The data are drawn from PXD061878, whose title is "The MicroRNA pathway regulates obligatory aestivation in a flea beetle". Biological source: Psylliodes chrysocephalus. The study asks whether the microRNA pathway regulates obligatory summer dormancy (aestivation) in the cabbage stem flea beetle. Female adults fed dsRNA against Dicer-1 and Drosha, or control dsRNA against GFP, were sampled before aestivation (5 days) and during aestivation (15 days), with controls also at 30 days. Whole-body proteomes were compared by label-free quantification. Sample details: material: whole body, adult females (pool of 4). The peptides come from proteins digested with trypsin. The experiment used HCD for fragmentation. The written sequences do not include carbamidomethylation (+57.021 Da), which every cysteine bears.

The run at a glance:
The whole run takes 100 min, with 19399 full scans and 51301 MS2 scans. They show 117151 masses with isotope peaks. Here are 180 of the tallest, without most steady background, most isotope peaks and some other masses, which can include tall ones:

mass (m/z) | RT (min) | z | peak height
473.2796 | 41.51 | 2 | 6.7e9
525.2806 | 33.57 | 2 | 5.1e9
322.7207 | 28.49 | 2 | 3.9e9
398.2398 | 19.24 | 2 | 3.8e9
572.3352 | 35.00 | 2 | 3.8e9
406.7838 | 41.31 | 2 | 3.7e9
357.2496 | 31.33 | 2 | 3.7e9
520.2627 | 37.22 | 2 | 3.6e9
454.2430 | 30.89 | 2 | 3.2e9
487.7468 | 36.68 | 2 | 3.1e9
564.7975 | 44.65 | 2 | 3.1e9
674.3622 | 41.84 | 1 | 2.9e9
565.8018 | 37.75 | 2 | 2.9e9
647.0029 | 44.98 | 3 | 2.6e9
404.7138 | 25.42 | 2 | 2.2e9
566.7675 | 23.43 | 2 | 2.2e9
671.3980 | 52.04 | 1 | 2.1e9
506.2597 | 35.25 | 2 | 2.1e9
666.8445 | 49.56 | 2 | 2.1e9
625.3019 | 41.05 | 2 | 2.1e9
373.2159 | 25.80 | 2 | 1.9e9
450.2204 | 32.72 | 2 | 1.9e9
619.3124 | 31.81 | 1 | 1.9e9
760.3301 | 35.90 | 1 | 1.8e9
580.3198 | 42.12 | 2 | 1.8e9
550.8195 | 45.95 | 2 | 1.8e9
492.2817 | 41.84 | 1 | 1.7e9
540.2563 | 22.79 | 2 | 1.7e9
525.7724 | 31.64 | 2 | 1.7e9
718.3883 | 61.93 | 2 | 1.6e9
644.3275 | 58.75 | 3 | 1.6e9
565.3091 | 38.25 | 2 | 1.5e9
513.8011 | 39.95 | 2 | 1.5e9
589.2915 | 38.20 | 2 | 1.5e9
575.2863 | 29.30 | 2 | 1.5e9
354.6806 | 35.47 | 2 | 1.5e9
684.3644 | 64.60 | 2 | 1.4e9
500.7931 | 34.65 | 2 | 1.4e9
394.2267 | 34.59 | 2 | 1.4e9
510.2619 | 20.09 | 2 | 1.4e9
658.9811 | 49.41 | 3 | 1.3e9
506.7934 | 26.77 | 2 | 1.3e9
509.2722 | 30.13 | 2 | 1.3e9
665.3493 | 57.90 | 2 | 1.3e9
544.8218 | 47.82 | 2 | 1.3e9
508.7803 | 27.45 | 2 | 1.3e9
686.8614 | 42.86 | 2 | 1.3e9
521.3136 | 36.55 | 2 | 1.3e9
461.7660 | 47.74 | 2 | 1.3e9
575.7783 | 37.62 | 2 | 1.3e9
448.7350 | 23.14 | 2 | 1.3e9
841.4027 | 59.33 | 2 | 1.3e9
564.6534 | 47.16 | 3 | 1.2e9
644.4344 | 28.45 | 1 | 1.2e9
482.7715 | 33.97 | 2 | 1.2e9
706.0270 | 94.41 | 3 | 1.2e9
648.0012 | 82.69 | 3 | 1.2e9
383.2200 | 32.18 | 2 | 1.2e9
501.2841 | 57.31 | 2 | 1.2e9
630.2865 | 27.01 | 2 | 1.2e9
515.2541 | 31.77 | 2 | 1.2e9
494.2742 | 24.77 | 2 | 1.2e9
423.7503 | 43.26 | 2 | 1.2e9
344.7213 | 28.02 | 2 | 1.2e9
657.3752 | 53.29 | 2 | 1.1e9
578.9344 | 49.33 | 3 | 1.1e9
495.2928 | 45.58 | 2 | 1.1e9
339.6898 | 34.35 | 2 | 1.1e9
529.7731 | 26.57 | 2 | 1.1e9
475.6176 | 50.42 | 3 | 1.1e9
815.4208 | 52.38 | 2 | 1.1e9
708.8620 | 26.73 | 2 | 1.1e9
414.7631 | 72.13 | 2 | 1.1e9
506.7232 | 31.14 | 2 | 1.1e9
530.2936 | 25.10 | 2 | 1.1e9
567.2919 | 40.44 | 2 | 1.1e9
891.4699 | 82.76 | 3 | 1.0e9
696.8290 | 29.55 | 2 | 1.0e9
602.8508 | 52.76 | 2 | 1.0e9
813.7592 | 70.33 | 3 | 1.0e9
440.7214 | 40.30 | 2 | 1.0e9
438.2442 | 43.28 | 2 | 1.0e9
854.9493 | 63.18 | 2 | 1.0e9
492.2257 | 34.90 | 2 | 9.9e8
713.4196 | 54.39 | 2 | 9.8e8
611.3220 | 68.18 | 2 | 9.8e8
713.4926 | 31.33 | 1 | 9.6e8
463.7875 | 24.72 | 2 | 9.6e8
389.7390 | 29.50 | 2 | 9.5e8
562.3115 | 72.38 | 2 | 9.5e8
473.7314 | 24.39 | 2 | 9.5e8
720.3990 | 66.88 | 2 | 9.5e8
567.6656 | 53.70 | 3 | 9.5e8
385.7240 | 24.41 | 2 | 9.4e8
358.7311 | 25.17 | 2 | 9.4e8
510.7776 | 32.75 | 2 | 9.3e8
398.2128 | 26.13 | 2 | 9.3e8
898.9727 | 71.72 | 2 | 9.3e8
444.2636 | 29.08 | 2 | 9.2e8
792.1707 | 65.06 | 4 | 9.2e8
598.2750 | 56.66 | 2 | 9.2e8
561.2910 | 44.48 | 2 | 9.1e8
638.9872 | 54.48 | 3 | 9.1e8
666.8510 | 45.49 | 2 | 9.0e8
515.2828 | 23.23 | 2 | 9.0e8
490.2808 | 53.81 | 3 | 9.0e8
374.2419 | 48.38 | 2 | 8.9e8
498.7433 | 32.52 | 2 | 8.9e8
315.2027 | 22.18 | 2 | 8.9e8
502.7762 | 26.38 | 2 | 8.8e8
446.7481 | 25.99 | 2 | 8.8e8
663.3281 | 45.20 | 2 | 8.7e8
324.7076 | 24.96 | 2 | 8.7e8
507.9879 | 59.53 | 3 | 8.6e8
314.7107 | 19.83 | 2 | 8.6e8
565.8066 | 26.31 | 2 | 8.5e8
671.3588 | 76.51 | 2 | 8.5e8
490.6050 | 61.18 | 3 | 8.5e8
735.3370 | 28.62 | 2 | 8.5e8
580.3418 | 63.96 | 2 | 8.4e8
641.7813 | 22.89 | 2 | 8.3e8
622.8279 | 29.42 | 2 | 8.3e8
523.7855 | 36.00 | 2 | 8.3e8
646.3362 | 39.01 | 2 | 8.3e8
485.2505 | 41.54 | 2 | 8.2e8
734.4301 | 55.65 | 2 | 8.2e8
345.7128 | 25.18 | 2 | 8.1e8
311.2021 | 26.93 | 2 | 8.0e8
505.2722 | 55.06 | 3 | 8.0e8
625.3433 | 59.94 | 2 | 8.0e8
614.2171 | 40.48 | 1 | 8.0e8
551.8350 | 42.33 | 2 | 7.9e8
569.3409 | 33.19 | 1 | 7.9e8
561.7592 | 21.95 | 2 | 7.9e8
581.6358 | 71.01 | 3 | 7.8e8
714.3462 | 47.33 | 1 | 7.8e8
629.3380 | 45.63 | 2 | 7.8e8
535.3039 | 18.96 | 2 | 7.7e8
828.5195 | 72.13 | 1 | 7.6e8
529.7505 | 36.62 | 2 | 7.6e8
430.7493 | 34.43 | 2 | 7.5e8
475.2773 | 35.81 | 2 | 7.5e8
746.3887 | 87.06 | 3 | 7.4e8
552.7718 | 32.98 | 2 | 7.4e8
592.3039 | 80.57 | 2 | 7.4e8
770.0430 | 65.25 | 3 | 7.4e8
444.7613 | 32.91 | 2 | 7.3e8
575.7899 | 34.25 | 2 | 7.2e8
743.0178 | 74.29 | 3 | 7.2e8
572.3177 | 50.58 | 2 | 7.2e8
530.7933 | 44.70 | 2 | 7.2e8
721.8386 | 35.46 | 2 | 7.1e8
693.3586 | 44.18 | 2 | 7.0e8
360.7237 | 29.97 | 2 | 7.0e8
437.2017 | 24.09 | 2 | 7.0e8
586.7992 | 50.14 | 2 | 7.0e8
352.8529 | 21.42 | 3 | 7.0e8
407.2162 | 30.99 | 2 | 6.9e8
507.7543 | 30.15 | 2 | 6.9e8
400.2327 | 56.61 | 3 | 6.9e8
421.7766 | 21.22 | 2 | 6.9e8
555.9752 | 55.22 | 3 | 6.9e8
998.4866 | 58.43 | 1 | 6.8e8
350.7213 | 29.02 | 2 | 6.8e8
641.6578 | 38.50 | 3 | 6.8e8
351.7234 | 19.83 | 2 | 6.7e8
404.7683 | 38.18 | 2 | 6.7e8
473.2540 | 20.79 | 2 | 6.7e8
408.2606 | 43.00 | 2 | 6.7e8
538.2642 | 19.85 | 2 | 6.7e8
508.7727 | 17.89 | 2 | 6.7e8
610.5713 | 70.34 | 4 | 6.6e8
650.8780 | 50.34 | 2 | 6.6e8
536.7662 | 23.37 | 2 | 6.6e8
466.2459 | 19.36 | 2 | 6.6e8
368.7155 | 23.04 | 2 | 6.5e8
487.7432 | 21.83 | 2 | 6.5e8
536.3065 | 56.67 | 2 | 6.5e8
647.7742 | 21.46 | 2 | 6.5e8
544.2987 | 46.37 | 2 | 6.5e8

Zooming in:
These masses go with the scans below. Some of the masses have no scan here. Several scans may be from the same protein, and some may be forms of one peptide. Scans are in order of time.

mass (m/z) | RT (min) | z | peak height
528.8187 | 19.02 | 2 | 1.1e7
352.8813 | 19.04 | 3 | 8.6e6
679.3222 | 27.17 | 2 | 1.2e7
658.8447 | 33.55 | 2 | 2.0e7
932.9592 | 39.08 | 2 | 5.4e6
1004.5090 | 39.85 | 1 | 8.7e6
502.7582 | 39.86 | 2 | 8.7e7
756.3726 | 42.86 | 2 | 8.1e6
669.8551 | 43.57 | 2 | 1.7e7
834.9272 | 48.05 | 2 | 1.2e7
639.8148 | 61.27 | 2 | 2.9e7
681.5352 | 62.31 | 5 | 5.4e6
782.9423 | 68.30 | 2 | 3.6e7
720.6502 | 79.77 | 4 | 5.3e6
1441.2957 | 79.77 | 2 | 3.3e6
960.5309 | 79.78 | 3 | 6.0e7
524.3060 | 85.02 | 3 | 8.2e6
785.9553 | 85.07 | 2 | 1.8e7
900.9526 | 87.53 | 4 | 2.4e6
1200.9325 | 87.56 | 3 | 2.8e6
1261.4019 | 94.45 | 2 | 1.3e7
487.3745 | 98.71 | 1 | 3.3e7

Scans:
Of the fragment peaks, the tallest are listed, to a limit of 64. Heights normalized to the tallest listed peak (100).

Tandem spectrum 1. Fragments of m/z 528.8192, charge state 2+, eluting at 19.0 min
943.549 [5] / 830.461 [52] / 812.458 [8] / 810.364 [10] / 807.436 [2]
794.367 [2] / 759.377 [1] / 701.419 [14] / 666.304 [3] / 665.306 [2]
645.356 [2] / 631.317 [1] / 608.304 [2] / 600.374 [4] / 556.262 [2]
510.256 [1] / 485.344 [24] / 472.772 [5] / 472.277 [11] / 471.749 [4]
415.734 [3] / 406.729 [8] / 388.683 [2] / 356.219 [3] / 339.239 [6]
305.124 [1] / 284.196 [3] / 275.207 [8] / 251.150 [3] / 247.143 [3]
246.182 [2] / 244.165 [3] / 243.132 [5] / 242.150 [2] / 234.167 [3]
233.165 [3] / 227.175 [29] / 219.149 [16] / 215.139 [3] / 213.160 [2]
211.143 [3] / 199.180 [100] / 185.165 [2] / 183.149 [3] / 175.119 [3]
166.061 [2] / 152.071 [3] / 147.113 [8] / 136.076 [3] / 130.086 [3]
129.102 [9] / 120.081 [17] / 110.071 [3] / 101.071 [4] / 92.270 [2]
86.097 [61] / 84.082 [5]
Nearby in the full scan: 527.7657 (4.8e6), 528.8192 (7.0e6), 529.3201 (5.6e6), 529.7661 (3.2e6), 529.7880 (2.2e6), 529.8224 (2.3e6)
Likeliest peptide: LIETDPIKK, 99%
From: Glucose-methanol-choline oxidoreductase N-terminal domain-containing protein (PSYICH_LOCUS9199, A0A9P0CQW4)
Matched peaks:
147.113	y1
275.207	y2
485.344	y4
600.374	y5
701.419	y6
830.461	y7
415.734	y7^2+
943.549	y8
472.277	y8^2+
227.175	b2
356.219	b3
129.102	y1-H2O
130.086	y1-NH3
812.458	y7-H2O
406.729	y7-H2O^2+
199.180	a2
183.149	internal-PI-CO
211.143	internal-PI
215.139	internal-IE-CO
243.132	internal-IE
339.239	internal-PIK
84.082	Imm-K-NH3
86.097	Imm-L/I

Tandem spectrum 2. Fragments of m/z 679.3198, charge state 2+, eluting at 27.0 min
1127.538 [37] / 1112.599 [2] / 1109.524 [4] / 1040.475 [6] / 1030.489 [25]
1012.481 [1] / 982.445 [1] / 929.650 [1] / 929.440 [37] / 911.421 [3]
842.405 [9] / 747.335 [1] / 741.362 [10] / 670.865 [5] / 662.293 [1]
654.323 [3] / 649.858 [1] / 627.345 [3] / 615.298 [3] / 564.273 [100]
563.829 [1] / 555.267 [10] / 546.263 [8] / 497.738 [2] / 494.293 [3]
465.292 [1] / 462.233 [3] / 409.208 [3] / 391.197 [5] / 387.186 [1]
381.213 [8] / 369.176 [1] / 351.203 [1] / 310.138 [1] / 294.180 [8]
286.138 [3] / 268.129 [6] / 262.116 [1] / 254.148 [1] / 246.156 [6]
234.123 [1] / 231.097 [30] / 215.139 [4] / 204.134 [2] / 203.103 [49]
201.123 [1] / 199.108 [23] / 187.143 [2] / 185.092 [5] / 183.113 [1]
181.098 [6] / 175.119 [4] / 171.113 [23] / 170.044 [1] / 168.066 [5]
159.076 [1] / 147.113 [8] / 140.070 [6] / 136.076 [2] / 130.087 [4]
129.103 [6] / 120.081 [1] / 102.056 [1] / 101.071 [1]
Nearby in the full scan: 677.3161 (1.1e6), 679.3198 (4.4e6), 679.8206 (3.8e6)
Likeliest peptide: TEPTSTSCLSFK, 99%
From: Glucose-methanol-choline oxidoreductase N-terminal domain-containing protein (PSYICH_LOCUS9199, A0A9P0CQW4)
Matched peaks:
147.113	y1
294.180	y2
381.213	y3
494.293	y4
654.323	y5
741.362	y6
842.405	y7
929.440	y8
1030.489	y9
1127.538	y10
564.273	y10^2+
231.097	b2
129.103	y1-H2O
130.087	y1-NH3
911.421	y8-H2O
1012.481	y9-H2O
1109.524	y10-H2O
555.267	y10-H2O^2+
310.138	b3-H2O
203.103	a2
171.113	internal-PT-CO
181.098	internal-PT-H2O
183.113	internal-LS-H2O
199.108	internal-PT
201.123	internal-LS
268.129	internal-PTS-H2O
286.138	internal-PTS
387.186	internal-PTST
102.056	Imm-E
120.081	Imm-F

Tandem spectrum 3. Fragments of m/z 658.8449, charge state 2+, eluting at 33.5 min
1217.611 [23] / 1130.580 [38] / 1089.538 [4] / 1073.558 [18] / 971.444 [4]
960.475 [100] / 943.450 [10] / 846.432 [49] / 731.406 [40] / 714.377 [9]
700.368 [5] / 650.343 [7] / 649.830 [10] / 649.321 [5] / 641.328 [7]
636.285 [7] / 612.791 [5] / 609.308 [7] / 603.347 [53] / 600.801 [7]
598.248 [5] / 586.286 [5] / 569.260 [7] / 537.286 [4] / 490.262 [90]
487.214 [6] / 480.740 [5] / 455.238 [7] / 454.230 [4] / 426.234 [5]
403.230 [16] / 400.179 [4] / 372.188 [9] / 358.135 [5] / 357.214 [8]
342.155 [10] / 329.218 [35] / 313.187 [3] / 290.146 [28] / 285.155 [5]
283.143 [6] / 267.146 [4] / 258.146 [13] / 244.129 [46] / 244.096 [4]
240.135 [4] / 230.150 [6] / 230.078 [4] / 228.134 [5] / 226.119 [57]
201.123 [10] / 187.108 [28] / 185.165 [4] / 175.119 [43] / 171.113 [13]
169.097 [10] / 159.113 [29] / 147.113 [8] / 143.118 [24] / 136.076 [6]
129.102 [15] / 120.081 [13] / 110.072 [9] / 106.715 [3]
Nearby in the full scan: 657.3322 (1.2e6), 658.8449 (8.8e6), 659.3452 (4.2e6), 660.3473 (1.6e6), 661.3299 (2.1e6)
Likeliest peptide: VSGLNDQISIDR, 99%
From: Glucose-methanol-choline oxidoreductase N-terminal domain-containing protein (PSYICH_LOCUS9199, A0A9P0CQW4)
Matched peaks:
175.119	y1
290.146	y2
403.230	y3
490.262	y4
603.347	y5
731.406	y6
846.432	y7
960.475	y8
480.740	y8^2+
1073.558	y9
537.286	y9^2+
1130.580	y10
1217.611	y11
609.308	y11^2+
187.108	b2
244.129	b3
357.214	b4
586.286	b6
714.377	y6-NH3
943.450	y8-NH3
600.801	y11-NH3^2+
169.097	b2-H2O
226.119	b3-H2O
454.230	b5-NH3
569.260	b6-NH3
159.113	a2
329.218	a4
143.118	internal-GL-CO
171.113	internal-GL
201.123	internal-IS
228.134	internal-LN
230.078	internal-ND
240.135	internal-SGL-H2O
258.146	internal-SGL
285.155	internal-GLN
358.135	internal-NDQ
372.188	internal-SGLN
400.179	internal-GLND

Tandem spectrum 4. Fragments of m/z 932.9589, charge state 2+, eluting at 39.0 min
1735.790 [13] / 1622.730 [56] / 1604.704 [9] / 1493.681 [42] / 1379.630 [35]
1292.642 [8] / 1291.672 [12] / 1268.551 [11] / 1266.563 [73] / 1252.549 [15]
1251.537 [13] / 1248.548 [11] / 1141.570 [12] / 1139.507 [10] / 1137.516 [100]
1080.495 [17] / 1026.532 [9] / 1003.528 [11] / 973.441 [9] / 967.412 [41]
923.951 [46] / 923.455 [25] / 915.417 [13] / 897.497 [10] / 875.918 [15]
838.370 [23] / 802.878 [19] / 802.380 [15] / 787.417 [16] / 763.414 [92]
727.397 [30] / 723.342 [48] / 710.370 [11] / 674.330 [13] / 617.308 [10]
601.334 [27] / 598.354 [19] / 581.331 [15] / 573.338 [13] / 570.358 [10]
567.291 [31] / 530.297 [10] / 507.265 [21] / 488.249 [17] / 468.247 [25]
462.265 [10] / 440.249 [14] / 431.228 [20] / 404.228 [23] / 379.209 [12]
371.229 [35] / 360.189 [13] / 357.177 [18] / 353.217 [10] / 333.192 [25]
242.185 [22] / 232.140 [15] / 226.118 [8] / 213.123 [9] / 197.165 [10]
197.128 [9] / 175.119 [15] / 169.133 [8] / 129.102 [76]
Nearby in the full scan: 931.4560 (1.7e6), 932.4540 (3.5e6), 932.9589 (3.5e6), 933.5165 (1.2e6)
Likeliest peptide: KLENLEGLEDSEQFGR at M+1, 99%
From: Glucose-methanol-choline oxidoreductase N-terminal domain-containing protein (PSYICH_LOCUS9199, A0A9P0CQW4)
Matched peaks:
175.119	y1
232.140	y2
379.209	y3
507.265	y4
723.342	y6
838.370	y7
967.412	y8
1080.495	y9
1137.516	y10
1266.563	y11
1379.630	y12
1493.681	y13
1622.730	y14
1735.790	y15
242.185	b2
371.229	b3
598.354	b5
727.397	b6
897.497	b8
1141.570	b10
1248.548	y11-H2O
1604.704	y14-H2O
353.217	b3-H2O
468.247	b4-NH3
581.331	b5-NH3
710.370	b6-NH3
440.249	b8-H2O^2+
570.358	a5
923.455	precursor-H2O^2+
923.951	precursor-NH3^2+
357.177	internal-LEN

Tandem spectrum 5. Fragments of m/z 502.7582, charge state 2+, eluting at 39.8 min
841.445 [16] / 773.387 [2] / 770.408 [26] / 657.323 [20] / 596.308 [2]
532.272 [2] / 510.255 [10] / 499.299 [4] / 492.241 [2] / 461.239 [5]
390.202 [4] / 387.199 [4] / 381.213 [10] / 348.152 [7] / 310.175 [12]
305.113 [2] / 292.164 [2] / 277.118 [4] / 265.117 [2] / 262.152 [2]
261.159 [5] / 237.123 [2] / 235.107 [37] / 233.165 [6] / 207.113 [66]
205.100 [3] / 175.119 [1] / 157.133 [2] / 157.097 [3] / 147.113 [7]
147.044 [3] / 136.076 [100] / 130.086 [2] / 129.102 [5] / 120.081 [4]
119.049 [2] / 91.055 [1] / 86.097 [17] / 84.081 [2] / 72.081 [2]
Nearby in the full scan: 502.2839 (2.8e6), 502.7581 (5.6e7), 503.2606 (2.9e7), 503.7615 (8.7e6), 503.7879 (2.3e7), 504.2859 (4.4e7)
Likeliest peptide: YALFEAYK, 99%
From: Glucose-methanol-choline oxidoreductase N-terminal domain-containing protein (PSYICH_LOCUS9199, A0A9P0CQW4)
Matched peaks:
147.113	y1
310.175	y2
381.213	y3
510.255	y4
657.323	y5
770.408	y6
841.445	y7
235.107	b2
129.102	y1-H2O
130.086	y1-NH3
292.164	y2-H2O
492.241	y4-H2O
207.113	a2
233.165	internal-LF-CO
261.159	internal-LF
277.118	internal-FE
348.152	internal-FEA
390.202	internal-LFE
461.239	internal-ALFE
84.081	Imm-K-NH3
86.097	Imm-L/I
120.081	Imm-F
136.076	Imm-Y

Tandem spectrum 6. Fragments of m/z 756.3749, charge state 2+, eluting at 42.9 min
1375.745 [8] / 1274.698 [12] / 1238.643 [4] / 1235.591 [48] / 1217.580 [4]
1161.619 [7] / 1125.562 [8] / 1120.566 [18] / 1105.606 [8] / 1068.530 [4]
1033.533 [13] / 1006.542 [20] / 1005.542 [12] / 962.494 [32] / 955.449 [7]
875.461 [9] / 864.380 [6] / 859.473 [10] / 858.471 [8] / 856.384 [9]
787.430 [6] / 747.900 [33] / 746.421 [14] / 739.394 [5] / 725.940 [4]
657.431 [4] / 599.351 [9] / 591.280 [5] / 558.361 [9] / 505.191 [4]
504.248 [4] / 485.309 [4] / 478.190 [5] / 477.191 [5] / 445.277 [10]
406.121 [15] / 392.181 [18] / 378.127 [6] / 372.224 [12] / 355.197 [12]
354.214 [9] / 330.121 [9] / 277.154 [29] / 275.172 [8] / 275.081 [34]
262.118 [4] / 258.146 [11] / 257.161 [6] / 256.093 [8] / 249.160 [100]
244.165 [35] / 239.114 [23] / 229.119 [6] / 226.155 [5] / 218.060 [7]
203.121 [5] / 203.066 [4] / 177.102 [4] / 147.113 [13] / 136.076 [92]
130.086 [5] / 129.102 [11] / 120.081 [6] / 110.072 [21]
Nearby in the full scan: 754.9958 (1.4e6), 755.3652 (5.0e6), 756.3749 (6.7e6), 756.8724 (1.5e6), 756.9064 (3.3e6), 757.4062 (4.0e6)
Likeliest peptide: YLDSASEFNIQPK, 99%
From: Fe2OG dioxygenase domain-containing protein (PSYICH_LOCUS13882, A0A9P0GJZ7)
Matched peaks:
147.113	y1
244.165	y2
372.224	y3
485.309	y4
599.351	y5
746.421	y6
875.461	y7
962.494	y8
1033.533	y9
1120.566	y10
1235.591	y11
277.154	b2
392.181	b3
129.102	y1-H2O
130.086	y1-NH3
226.155	y2-H2O
354.214	y3-H2O
355.197	y3-NH3
1217.580	y11-H2O
249.160	a2
203.066	internal-DS
229.119	internal-LD
262.118	internal-FN
478.190	internal-SEFN
504.248	internal-EFNI
120.081	Imm-F
136.076	Imm-Y
Further peaks fit a co-eluting peptide: HTLCMNVVLGIQK, 2+, precursor 756.91. Ions: b2 239.114, y2 275.172, y4 445.277, y5 558.361, y6 657.431, b7 856.384, b8 955.449, b9 1068.530, y10 1161.619, b11 1238.643, y11 1274.698, y12 1375.745

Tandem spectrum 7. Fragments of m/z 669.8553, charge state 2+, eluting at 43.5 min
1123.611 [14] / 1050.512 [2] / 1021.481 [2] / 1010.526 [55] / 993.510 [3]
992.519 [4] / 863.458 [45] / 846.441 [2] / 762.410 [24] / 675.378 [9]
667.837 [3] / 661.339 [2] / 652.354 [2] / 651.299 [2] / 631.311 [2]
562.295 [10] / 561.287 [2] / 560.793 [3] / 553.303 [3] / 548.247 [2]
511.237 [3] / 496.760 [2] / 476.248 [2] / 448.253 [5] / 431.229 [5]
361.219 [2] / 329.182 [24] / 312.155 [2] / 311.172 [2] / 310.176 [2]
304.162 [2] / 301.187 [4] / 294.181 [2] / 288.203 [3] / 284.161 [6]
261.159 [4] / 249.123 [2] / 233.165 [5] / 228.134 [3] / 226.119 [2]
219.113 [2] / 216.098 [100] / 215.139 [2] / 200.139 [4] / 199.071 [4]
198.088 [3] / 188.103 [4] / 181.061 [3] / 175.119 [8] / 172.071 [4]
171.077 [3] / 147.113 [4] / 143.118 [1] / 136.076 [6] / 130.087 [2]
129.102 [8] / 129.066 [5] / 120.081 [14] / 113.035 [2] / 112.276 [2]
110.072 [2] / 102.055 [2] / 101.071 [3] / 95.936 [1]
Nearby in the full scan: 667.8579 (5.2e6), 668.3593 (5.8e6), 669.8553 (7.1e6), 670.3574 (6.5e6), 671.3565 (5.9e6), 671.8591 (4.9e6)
Likeliest peptide: TNIFTSLNSSVR, 99%
From: Glucose-methanol-choline oxidoreductase N-terminal domain-containing protein (PSYICH_LOCUS9199, A0A9P0CQW4)
Matched peaks:
175.119	y1
361.219	y3
448.253	y4
562.295	y5
675.378	y6
762.410	y7
863.458	y8
1010.526	y9
1123.611	y10
216.098	b2
329.182	b3
476.248	b4
431.229	y4-NH3
992.519	y9-H2O
496.760	y9-H2O^2+
553.303	y10-H2O^2+
198.088	b2-H2O
199.071	b2-NH3
311.172	b3-H2O
312.155	b3-NH3
188.103	a2
301.187	a3
661.339	precursor-NH3^2+
200.139	internal-NI-CO
228.134	internal-NI
233.165	internal-IF-CO
249.123	internal-FT
261.159	internal-IF
120.081	Imm-F

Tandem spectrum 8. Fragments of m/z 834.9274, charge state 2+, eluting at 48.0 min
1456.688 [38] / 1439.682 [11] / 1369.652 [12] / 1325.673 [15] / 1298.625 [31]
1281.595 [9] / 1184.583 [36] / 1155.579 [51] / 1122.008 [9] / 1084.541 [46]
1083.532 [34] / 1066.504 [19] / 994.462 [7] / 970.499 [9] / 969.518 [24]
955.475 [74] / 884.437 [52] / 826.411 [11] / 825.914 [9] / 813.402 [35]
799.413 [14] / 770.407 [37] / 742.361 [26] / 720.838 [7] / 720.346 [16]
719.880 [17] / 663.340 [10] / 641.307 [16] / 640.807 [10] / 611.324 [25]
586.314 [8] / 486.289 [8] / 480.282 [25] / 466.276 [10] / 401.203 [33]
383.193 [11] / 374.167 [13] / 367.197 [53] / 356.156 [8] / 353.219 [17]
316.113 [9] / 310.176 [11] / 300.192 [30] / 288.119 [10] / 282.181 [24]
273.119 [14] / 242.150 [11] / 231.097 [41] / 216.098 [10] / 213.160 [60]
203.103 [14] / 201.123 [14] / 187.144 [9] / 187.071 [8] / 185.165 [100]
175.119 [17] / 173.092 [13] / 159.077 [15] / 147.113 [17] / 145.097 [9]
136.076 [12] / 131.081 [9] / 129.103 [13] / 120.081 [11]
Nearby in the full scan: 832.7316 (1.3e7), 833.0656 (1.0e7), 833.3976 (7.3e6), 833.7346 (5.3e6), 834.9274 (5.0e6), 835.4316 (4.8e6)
Likeliest peptide: LVSANTQAAAMMIGYK, 99%
From: Glucose-methanol-choline oxidoreductase N-terminal domain-containing protein (PSYICH_LOCUS9199, A0A9P0CQW4)
Matched peaks:
147.113	y1
310.176	y2
367.197	y3
480.282	y4
611.324	y5
742.361	y6
813.402	y7
884.437	y8
955.475	y9
1083.532	y10
1184.583	y11
1298.625	y12
1369.652	y13
1456.688	y14
213.160	b2
300.192	b3
586.314	b6
129.103	y1-H2O
1066.504	y10-NH3
1281.595	y12-NH3
640.807	y12-H2O^2+
641.307	y12-NH3^2+
282.181	b3-H2O
353.219	b4-H2O
185.165	a2
825.914	precursor-H2O^2+
826.411	precursor-NH3^2+
131.081	internal-SA-CO
159.077	internal-SA
216.098	internal-NT
273.119	internal-SAN
374.167	internal-SANT
136.076	Imm-Y
1084.541	y10 M+1

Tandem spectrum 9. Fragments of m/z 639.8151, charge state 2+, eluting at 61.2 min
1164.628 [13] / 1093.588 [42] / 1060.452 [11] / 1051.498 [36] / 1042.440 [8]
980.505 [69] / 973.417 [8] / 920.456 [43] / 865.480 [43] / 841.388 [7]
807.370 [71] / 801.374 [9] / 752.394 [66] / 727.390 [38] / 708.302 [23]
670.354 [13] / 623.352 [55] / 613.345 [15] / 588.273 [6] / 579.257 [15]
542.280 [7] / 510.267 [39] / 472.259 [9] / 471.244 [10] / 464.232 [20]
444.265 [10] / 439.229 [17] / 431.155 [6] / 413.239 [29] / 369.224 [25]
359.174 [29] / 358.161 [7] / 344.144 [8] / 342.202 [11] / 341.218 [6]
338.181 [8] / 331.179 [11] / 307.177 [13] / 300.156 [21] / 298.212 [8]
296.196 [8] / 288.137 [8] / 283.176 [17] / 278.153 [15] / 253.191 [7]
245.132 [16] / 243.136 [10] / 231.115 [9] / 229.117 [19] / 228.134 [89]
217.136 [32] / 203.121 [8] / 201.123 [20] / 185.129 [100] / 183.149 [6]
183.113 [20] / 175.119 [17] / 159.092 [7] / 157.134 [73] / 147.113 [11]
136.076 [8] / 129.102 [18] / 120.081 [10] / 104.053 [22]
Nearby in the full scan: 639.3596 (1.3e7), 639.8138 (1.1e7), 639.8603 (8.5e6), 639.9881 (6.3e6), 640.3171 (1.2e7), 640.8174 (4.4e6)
Likeliest peptide: AGVMIVEDWMK, 99%
From: Glucose-methanol-choline oxidoreductase N-terminal domain-containing protein (PSYICH_LOCUS9199, A0A9P0CQW4)
Matched peaks:
147.113	y1
278.153	y2
464.232	y3
579.257	y4
708.302	y5
807.370	y6
920.456	y7
1051.498	y8
228.134	b3
359.174	b4
472.259	b5
129.102	y1-H2O
331.179	a4
444.265	a5
288.137	internal-GVM
342.202	internal-IVE
344.144	internal-VED
431.155	internal-EDW
104.053	Imm-M
159.092	Imm-W
Further peaks fit a co-eluting peptide: LALDLEIATYR, 2+, precursor 639.36. Ions: y1 175.119, b2 185.129, b3 298.212, y2 338.181, b4 413.239, y3 439.229, y4 510.267, y5 623.352, y6 752.394, y7 865.480, y8 980.505, y9 1093.588, y10 1164.628

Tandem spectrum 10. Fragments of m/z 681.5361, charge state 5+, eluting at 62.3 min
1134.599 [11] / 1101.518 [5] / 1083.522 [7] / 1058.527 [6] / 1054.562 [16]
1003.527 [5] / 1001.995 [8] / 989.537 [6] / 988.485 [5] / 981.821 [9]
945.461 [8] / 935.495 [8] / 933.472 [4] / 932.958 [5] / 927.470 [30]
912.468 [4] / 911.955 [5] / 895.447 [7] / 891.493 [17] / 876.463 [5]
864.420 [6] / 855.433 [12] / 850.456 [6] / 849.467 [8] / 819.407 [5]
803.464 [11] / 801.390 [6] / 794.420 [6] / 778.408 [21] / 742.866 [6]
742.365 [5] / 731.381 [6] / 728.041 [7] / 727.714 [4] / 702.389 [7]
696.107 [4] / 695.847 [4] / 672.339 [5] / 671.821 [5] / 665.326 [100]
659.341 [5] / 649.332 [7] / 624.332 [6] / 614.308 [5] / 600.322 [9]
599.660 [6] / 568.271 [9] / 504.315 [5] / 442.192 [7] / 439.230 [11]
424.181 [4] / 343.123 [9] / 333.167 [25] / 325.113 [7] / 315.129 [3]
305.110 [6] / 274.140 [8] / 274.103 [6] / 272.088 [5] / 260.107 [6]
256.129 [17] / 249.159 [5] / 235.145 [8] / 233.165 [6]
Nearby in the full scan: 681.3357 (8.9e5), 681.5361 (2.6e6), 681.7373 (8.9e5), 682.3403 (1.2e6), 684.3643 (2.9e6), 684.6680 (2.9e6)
Likeliest peptide: ADSSVYPNLGLHHFFYAADDKYLIPEYTR at M+1, 90%
From: Glucose-methanol-choline oxidoreductase N-terminal domain-containing protein (PSYICH_LOCUS9199, A0A9P0CQW4)
Matched peaks:
439.230	y3
568.271	y4
665.326	y5
333.167	y5^2+
778.408	y6
891.493	y7
1054.562	y8
932.958	y15^2+
819.407	y20^3+
927.470	y23^3+
981.821	y24^3+
274.103	b3
343.123	b4-H2O
442.192	b5-H2O
256.129	internal-SSV-H2O
274.140	internal-SSV

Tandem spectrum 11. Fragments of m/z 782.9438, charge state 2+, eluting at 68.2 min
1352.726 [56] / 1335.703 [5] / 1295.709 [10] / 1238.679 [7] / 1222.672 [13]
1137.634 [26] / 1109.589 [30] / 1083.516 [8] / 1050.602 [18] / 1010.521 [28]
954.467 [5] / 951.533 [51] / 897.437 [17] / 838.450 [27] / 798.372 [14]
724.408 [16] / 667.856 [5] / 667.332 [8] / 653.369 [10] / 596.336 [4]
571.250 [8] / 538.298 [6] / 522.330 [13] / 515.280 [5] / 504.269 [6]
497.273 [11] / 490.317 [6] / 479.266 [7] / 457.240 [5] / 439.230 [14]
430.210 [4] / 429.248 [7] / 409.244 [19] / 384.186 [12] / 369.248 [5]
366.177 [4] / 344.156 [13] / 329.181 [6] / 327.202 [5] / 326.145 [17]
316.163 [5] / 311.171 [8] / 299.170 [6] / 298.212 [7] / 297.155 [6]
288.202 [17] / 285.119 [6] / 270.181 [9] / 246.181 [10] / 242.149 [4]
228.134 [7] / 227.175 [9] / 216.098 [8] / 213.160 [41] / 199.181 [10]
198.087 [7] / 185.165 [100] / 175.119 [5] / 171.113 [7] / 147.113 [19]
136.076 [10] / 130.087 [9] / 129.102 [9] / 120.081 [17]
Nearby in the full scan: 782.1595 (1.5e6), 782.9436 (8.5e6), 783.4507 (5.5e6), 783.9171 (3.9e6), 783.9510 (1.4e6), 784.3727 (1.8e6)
Likeliest peptide: VLGGTSVLNAMLYVK, 99%
From: Glucose-methanol-choline oxidoreductase N-terminal domain-containing protein (PSYICH_LOCUS9199, A0A9P0CQW4)
Matched peaks:
147.113	y1
246.181	y2
409.244	y3
522.330	y4
653.369	y5
724.408	y6
838.450	y7
951.533	y8
1050.602	y9
1137.634	y10
1238.679	y11
1295.709	y12
1352.726	y13
213.160	b2
270.181	b3
327.202	b4
515.280	b6
129.102	y1-H2O
130.087	y1-NH3
1335.703	y13-NH3
667.856	y13-H2O^2+
497.273	b6-H2O
596.336	b7-H2O
185.165	a2
171.113	internal-LG
228.134	internal-LN
299.170	internal-LNA
329.181	internal-LGGT
430.210	internal-LNAM
136.076	Imm-Y
Further peaks fit a co-eluting peptide: GTGGAIVLVMYDEIK, 2+, precursor 783.42. Ions: b3 216.098, b5 344.156, b6 457.240, y4 504.269, y5 667.332, y6 798.372, y7 897.437, y8 1010.521, y9 1109.589, y10 1222.672

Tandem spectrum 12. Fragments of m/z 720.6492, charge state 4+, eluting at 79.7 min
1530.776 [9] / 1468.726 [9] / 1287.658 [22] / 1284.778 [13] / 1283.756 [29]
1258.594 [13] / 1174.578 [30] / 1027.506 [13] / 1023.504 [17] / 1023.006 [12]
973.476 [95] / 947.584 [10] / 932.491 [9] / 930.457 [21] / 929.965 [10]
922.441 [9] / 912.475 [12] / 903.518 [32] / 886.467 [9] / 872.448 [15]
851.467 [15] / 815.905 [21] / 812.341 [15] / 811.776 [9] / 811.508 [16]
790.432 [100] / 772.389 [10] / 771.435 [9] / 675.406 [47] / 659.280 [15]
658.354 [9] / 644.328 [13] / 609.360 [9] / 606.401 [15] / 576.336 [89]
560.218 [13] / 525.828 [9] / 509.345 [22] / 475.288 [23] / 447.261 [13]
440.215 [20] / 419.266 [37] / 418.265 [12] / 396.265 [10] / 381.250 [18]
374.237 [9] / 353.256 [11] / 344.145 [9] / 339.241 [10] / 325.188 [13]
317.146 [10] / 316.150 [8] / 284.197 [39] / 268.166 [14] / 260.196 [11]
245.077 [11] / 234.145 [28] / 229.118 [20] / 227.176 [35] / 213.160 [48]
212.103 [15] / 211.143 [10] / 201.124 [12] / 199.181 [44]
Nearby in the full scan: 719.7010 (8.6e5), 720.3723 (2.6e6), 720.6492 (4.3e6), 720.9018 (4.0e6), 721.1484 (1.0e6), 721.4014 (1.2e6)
Likeliest peptide: LLGYPNLDEENPLKPLGILDVTTNIK, 99%
From: Glucose-methanol-choline oxidoreductase N-terminal domain-containing protein (PSYICH_LOCUS9199, A0A9P0CQW4)
Matched peaks:
260.196	y2
374.237	y3
475.288	y4
576.336	y5
675.406	y6
790.432	y7
903.518	y8
1283.756	y12
811.508	y15^2+
811.776	y22^3+
227.176	b2
284.197	b3
447.261	b4
658.354	b6
771.435	b7
886.467	b8
1258.594	b11
1468.726	b13
932.491	b17^2+
199.181	a2
419.266	a4
201.124	internal-VT
211.143	internal-PL
212.103	internal-PN
229.118	internal-LD
245.077	internal-DE
268.166	internal-PLG
316.150	internal-DVT
317.146	internal-TTN
325.188	internal-PNL
339.241	internal-PLK
381.250	internal-PLGI
440.215	internal-PNLD
606.401	internal-PLKPLG
609.360	internal-PLGILD

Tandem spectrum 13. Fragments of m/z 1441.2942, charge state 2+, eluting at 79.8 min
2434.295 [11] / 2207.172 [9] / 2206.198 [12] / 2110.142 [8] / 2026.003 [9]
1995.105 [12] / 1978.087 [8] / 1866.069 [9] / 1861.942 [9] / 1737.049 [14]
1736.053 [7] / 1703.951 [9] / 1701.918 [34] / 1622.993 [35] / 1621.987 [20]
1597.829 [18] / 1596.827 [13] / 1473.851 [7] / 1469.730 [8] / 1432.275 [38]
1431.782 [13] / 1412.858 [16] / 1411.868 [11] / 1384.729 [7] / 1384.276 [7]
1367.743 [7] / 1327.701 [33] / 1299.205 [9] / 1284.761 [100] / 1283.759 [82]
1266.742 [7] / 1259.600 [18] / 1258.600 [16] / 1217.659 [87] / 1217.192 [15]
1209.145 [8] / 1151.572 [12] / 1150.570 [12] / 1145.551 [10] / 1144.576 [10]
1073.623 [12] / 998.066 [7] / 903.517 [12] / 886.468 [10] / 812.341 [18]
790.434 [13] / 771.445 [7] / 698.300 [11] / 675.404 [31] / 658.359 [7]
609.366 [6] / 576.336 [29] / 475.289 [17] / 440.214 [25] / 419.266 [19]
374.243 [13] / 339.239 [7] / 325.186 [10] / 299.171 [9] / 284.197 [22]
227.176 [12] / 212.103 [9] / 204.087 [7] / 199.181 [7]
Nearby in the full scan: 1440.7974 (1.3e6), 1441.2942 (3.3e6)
Likeliest peptide: LLGYPNLDEEN[+0.9840]PLKPLGILDVTTNIK at M+1, 90%
From: Glucose-methanol-choline oxidoreductase N-terminal domain-containing protein (PSYICH_LOCUS9199, A0A9P0CQW4)
Matched peaks:
374.243	y3
475.289	y4
576.336	y5
675.404	y6
790.434	y7
903.517	y8
1073.623	y10
1283.759	y12
1411.868	y13
1621.987	y15
1737.049	y16
1866.069	y17
1995.105	y18
998.066	y18^2+
2110.142	y19
2434.295	y22
1217.659	y22^2+
1299.205	y23^2+
1327.701	y24^2+
227.176	b2
284.197	b3
658.359	b6
771.445	b7
886.468	b8
1259.600	b11
1469.730	b13
1597.829	b14
1978.087	b18
2206.198	b20
1367.743	b25^2+
1266.742	y12-NH3
1209.145	y22-NH3^2+
199.181	a2
1431.782	precursor-H2O^2+
1432.275	precursor-NH3^2+
212.103	internal-PN
325.186	internal-PNL
339.239	internal-PLK
440.214	internal-PNLD
609.366	internal-PLGILD
698.300	internal-PNLDEE
1284.761	y12 M+1
1622.993	y15 M+1

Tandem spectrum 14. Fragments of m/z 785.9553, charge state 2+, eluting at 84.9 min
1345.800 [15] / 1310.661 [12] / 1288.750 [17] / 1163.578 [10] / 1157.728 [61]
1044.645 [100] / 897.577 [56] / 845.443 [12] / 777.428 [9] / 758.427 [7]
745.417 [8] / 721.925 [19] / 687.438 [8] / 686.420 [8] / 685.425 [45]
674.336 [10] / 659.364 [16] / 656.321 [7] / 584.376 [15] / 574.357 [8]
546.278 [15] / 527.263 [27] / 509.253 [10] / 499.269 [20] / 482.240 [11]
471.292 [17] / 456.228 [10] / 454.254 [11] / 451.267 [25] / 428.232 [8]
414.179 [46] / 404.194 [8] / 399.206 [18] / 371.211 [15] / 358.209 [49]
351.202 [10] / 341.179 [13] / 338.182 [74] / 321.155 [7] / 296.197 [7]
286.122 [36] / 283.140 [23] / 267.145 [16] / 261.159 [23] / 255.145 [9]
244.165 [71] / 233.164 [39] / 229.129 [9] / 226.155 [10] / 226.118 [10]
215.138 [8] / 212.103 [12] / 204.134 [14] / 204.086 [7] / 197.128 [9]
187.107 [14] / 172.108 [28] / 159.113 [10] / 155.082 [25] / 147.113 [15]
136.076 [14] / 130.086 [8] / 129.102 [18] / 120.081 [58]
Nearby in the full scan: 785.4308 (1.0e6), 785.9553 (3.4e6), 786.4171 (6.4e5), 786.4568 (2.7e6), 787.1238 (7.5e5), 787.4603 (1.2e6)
Likeliest peptide: AGPGMLFLVTLLNPK, 99%
From: Glucose-methanol-choline oxidoreductase N-terminal domain-containing protein (PSYICH_LOCUS9199, A0A9P0CQW4)
Matched peaks:
147.113	y1
244.165	y2
358.209	y3
471.292	y4
584.376	y5
685.425	y6
897.577	y8
1044.645	y9
1157.728	y10
1345.800	y12
721.925	y13^2+
226.118	b3
283.140	b4
414.179	b5
527.263	b6
674.336	b7
129.102	y1-H2O
130.086	y1-NH3
226.155	y2-H2O
341.179	y3-NH3
509.253	b6-H2O
656.321	b7-H2O
255.145	a4
499.269	a6
155.082	internal-GP
197.128	internal-TL-H2O
212.103	internal-NP
215.138	internal-TL
233.164	internal-LF-CO
261.159	internal-LF
286.122	internal-PGM
399.206	internal-PGML
120.081	Imm-F

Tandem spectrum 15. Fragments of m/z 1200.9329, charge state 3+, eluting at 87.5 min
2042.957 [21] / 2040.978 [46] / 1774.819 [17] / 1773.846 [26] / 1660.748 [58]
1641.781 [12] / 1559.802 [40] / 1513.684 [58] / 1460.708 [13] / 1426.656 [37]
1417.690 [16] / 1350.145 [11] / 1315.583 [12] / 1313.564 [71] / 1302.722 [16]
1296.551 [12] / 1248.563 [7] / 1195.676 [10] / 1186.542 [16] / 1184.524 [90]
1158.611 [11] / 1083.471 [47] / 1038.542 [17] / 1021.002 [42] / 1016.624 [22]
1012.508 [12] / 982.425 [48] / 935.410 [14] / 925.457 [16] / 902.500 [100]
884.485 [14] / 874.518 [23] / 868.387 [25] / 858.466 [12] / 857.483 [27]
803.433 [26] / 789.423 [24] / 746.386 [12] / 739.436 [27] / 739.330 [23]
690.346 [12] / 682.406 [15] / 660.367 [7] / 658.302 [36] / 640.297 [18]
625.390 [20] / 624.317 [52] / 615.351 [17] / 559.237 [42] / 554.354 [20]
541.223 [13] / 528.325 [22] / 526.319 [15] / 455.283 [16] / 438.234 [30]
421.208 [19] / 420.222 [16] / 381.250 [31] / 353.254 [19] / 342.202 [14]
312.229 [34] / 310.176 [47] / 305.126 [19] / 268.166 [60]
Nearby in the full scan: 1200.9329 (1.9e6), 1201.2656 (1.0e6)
Likeliest peptide: VLVLEAGGYPSATSDVPGLLFSLETTNEDWQYK at M+1, 99%
From: Glucose-methanol-choline oxidoreductase N-terminal domain-containing protein (PSYICH_LOCUS9199, A0A9P0CQW4)
Matched peaks:
310.176	y2
438.234	y3
624.317	y4
739.330	y5
868.387	y6
982.425	y7
1083.471	y8
1184.524	y9
1313.564	y10
1426.656	y11
1513.684	y12
1660.748	y13
1773.846	y14
2040.978	y17
1021.002	y17^2+
312.229	b3
554.354	b5
625.390	b6
682.406	b7
739.436	b8
902.500	b9
1460.708	b15
1559.802	b16
420.222	y3-H2O
421.208	y3-NH3
1296.551	y10-NH3
884.485	b9-H2O
268.166	internal-PGL
342.202	internal-VLE
381.250	internal-PGLL
455.283	internal-LVLE
559.237	internal-PSATSD
615.351	internal-PGLLFS

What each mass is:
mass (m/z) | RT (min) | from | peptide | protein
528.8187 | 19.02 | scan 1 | LIETDPIKK | Glucose-methanol-choline oxidoreductase N-terminal domain-containing protein (A0A9P0CQW4)
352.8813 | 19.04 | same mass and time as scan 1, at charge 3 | LIETDPIKK | Glucose-methanol-choline oxidoreductase N-terminal domain-containing protein (A0A9P0CQW4)
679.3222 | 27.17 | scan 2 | TEPTSTSCLSFK | Glucose-methanol-choline oxidoreductase N-terminal domain-containing protein (A0A9P0CQW4)
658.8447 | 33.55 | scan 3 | VSGLNDQISIDR | Glucose-methanol-choline oxidoreductase N-terminal domain-containing protein (A0A9P0CQW4)
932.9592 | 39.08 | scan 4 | KLENLEGLEDSEQFGR at M+1 | Glucose-methanol-choline oxidoreductase N-terminal domain-containing protein (A0A9P0CQW4)
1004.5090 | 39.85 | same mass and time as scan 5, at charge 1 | YALFEAYK | Glucose-methanol-choline oxidoreductase N-terminal domain-containing protein (A0A9P0CQW4)
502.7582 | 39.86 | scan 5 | YALFEAYK | Glucose-methanol-choline oxidoreductase N-terminal domain-containing protein (A0A9P0CQW4)
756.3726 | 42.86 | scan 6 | YLDSASEFNIQPK | Fe2OG dioxygenase domain-containing protein (A0A9P0GJZ7)
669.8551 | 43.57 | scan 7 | TNIFTSLNSSVR | Glucose-methanol-choline oxidoreductase N-terminal domain-containing protein (A0A9P0CQW4)
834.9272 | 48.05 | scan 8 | LVSANTQAAAMMIGYK | Glucose-methanol-choline oxidoreductase N-terminal domain-containing protein (A0A9P0CQW4)
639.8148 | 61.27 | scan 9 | AGVMIVEDWMK | Glucose-methanol-choline oxidoreductase N-terminal domain-containing protein (A0A9P0CQW4)
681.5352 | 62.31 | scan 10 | ADSSVYPNLGLHHFFYAADDKYLIPEYTR at M+1 | Glucose-methanol-choline oxidoreductase N-terminal domain-containing protein (A0A9P0CQW4)
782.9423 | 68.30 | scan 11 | VLGGTSVLNAMLYVK | Glucose-methanol-choline oxidoreductase N-terminal domain-containing protein (A0A9P0CQW4)
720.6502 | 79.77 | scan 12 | LLGYPNLDEENPLKPLGILDVTTNIK | Glucose-methanol-choline oxidoreductase N-terminal domain-containing protein (A0A9P0CQW4)
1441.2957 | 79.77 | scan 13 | LLGYPNLDEEN[+0.9840]PLKPLGILDVTTNIK at M+1 | Glucose-methanol-choline oxidoreductase N-terminal domain-containing protein (A0A9P0CQW4)
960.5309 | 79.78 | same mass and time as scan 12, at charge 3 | LLGYPNLDEENPLKPLGILDVTTNIK | Glucose-methanol-choline oxidoreductase N-terminal domain-containing protein (A0A9P0CQW4)
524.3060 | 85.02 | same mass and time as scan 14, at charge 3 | AGPGMLFLVTLLNPK | Glucose-methanol-choline oxidoreductase N-terminal domain-containing protein (A0A9P0CQW4)
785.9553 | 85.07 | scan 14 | AGPGMLFLVTLLNPK | Glucose-methanol-choline oxidoreductase N-terminal domain-containing protein (A0A9P0CQW4)
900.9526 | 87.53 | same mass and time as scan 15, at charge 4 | VLVLEAGGYPSATSDVPGLLFSLETTNEDWQYK at M+1 | Glucose-methanol-choline oxidoreductase N-terminal domain-containing protein (A0A9P0CQW4)
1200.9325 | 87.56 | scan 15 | VLVLEAGGYPSATSDVPGLLFSLETTNEDWQYK at M+1 | Glucose-methanol-choline oxidoreductase N-terminal domain-containing protein (A0A9P0CQW4)
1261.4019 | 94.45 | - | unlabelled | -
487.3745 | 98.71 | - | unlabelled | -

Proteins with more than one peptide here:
- Scans 1, 2, 3, 4, 5, 7, 8, 9, 10, 11, 12, 13, 14 and 15: 13 peptides of Glucose-methanol-choline oxidoreductase N-terminal domain-containing protein (PSYICH_LOCUS9199, A0A9P0CQW4). These scans cover residues 83-127, 138-152, 180-195, 212-245, 264-275, 400-440, 446-460, 504-512 and 589-615 of its 621 residues.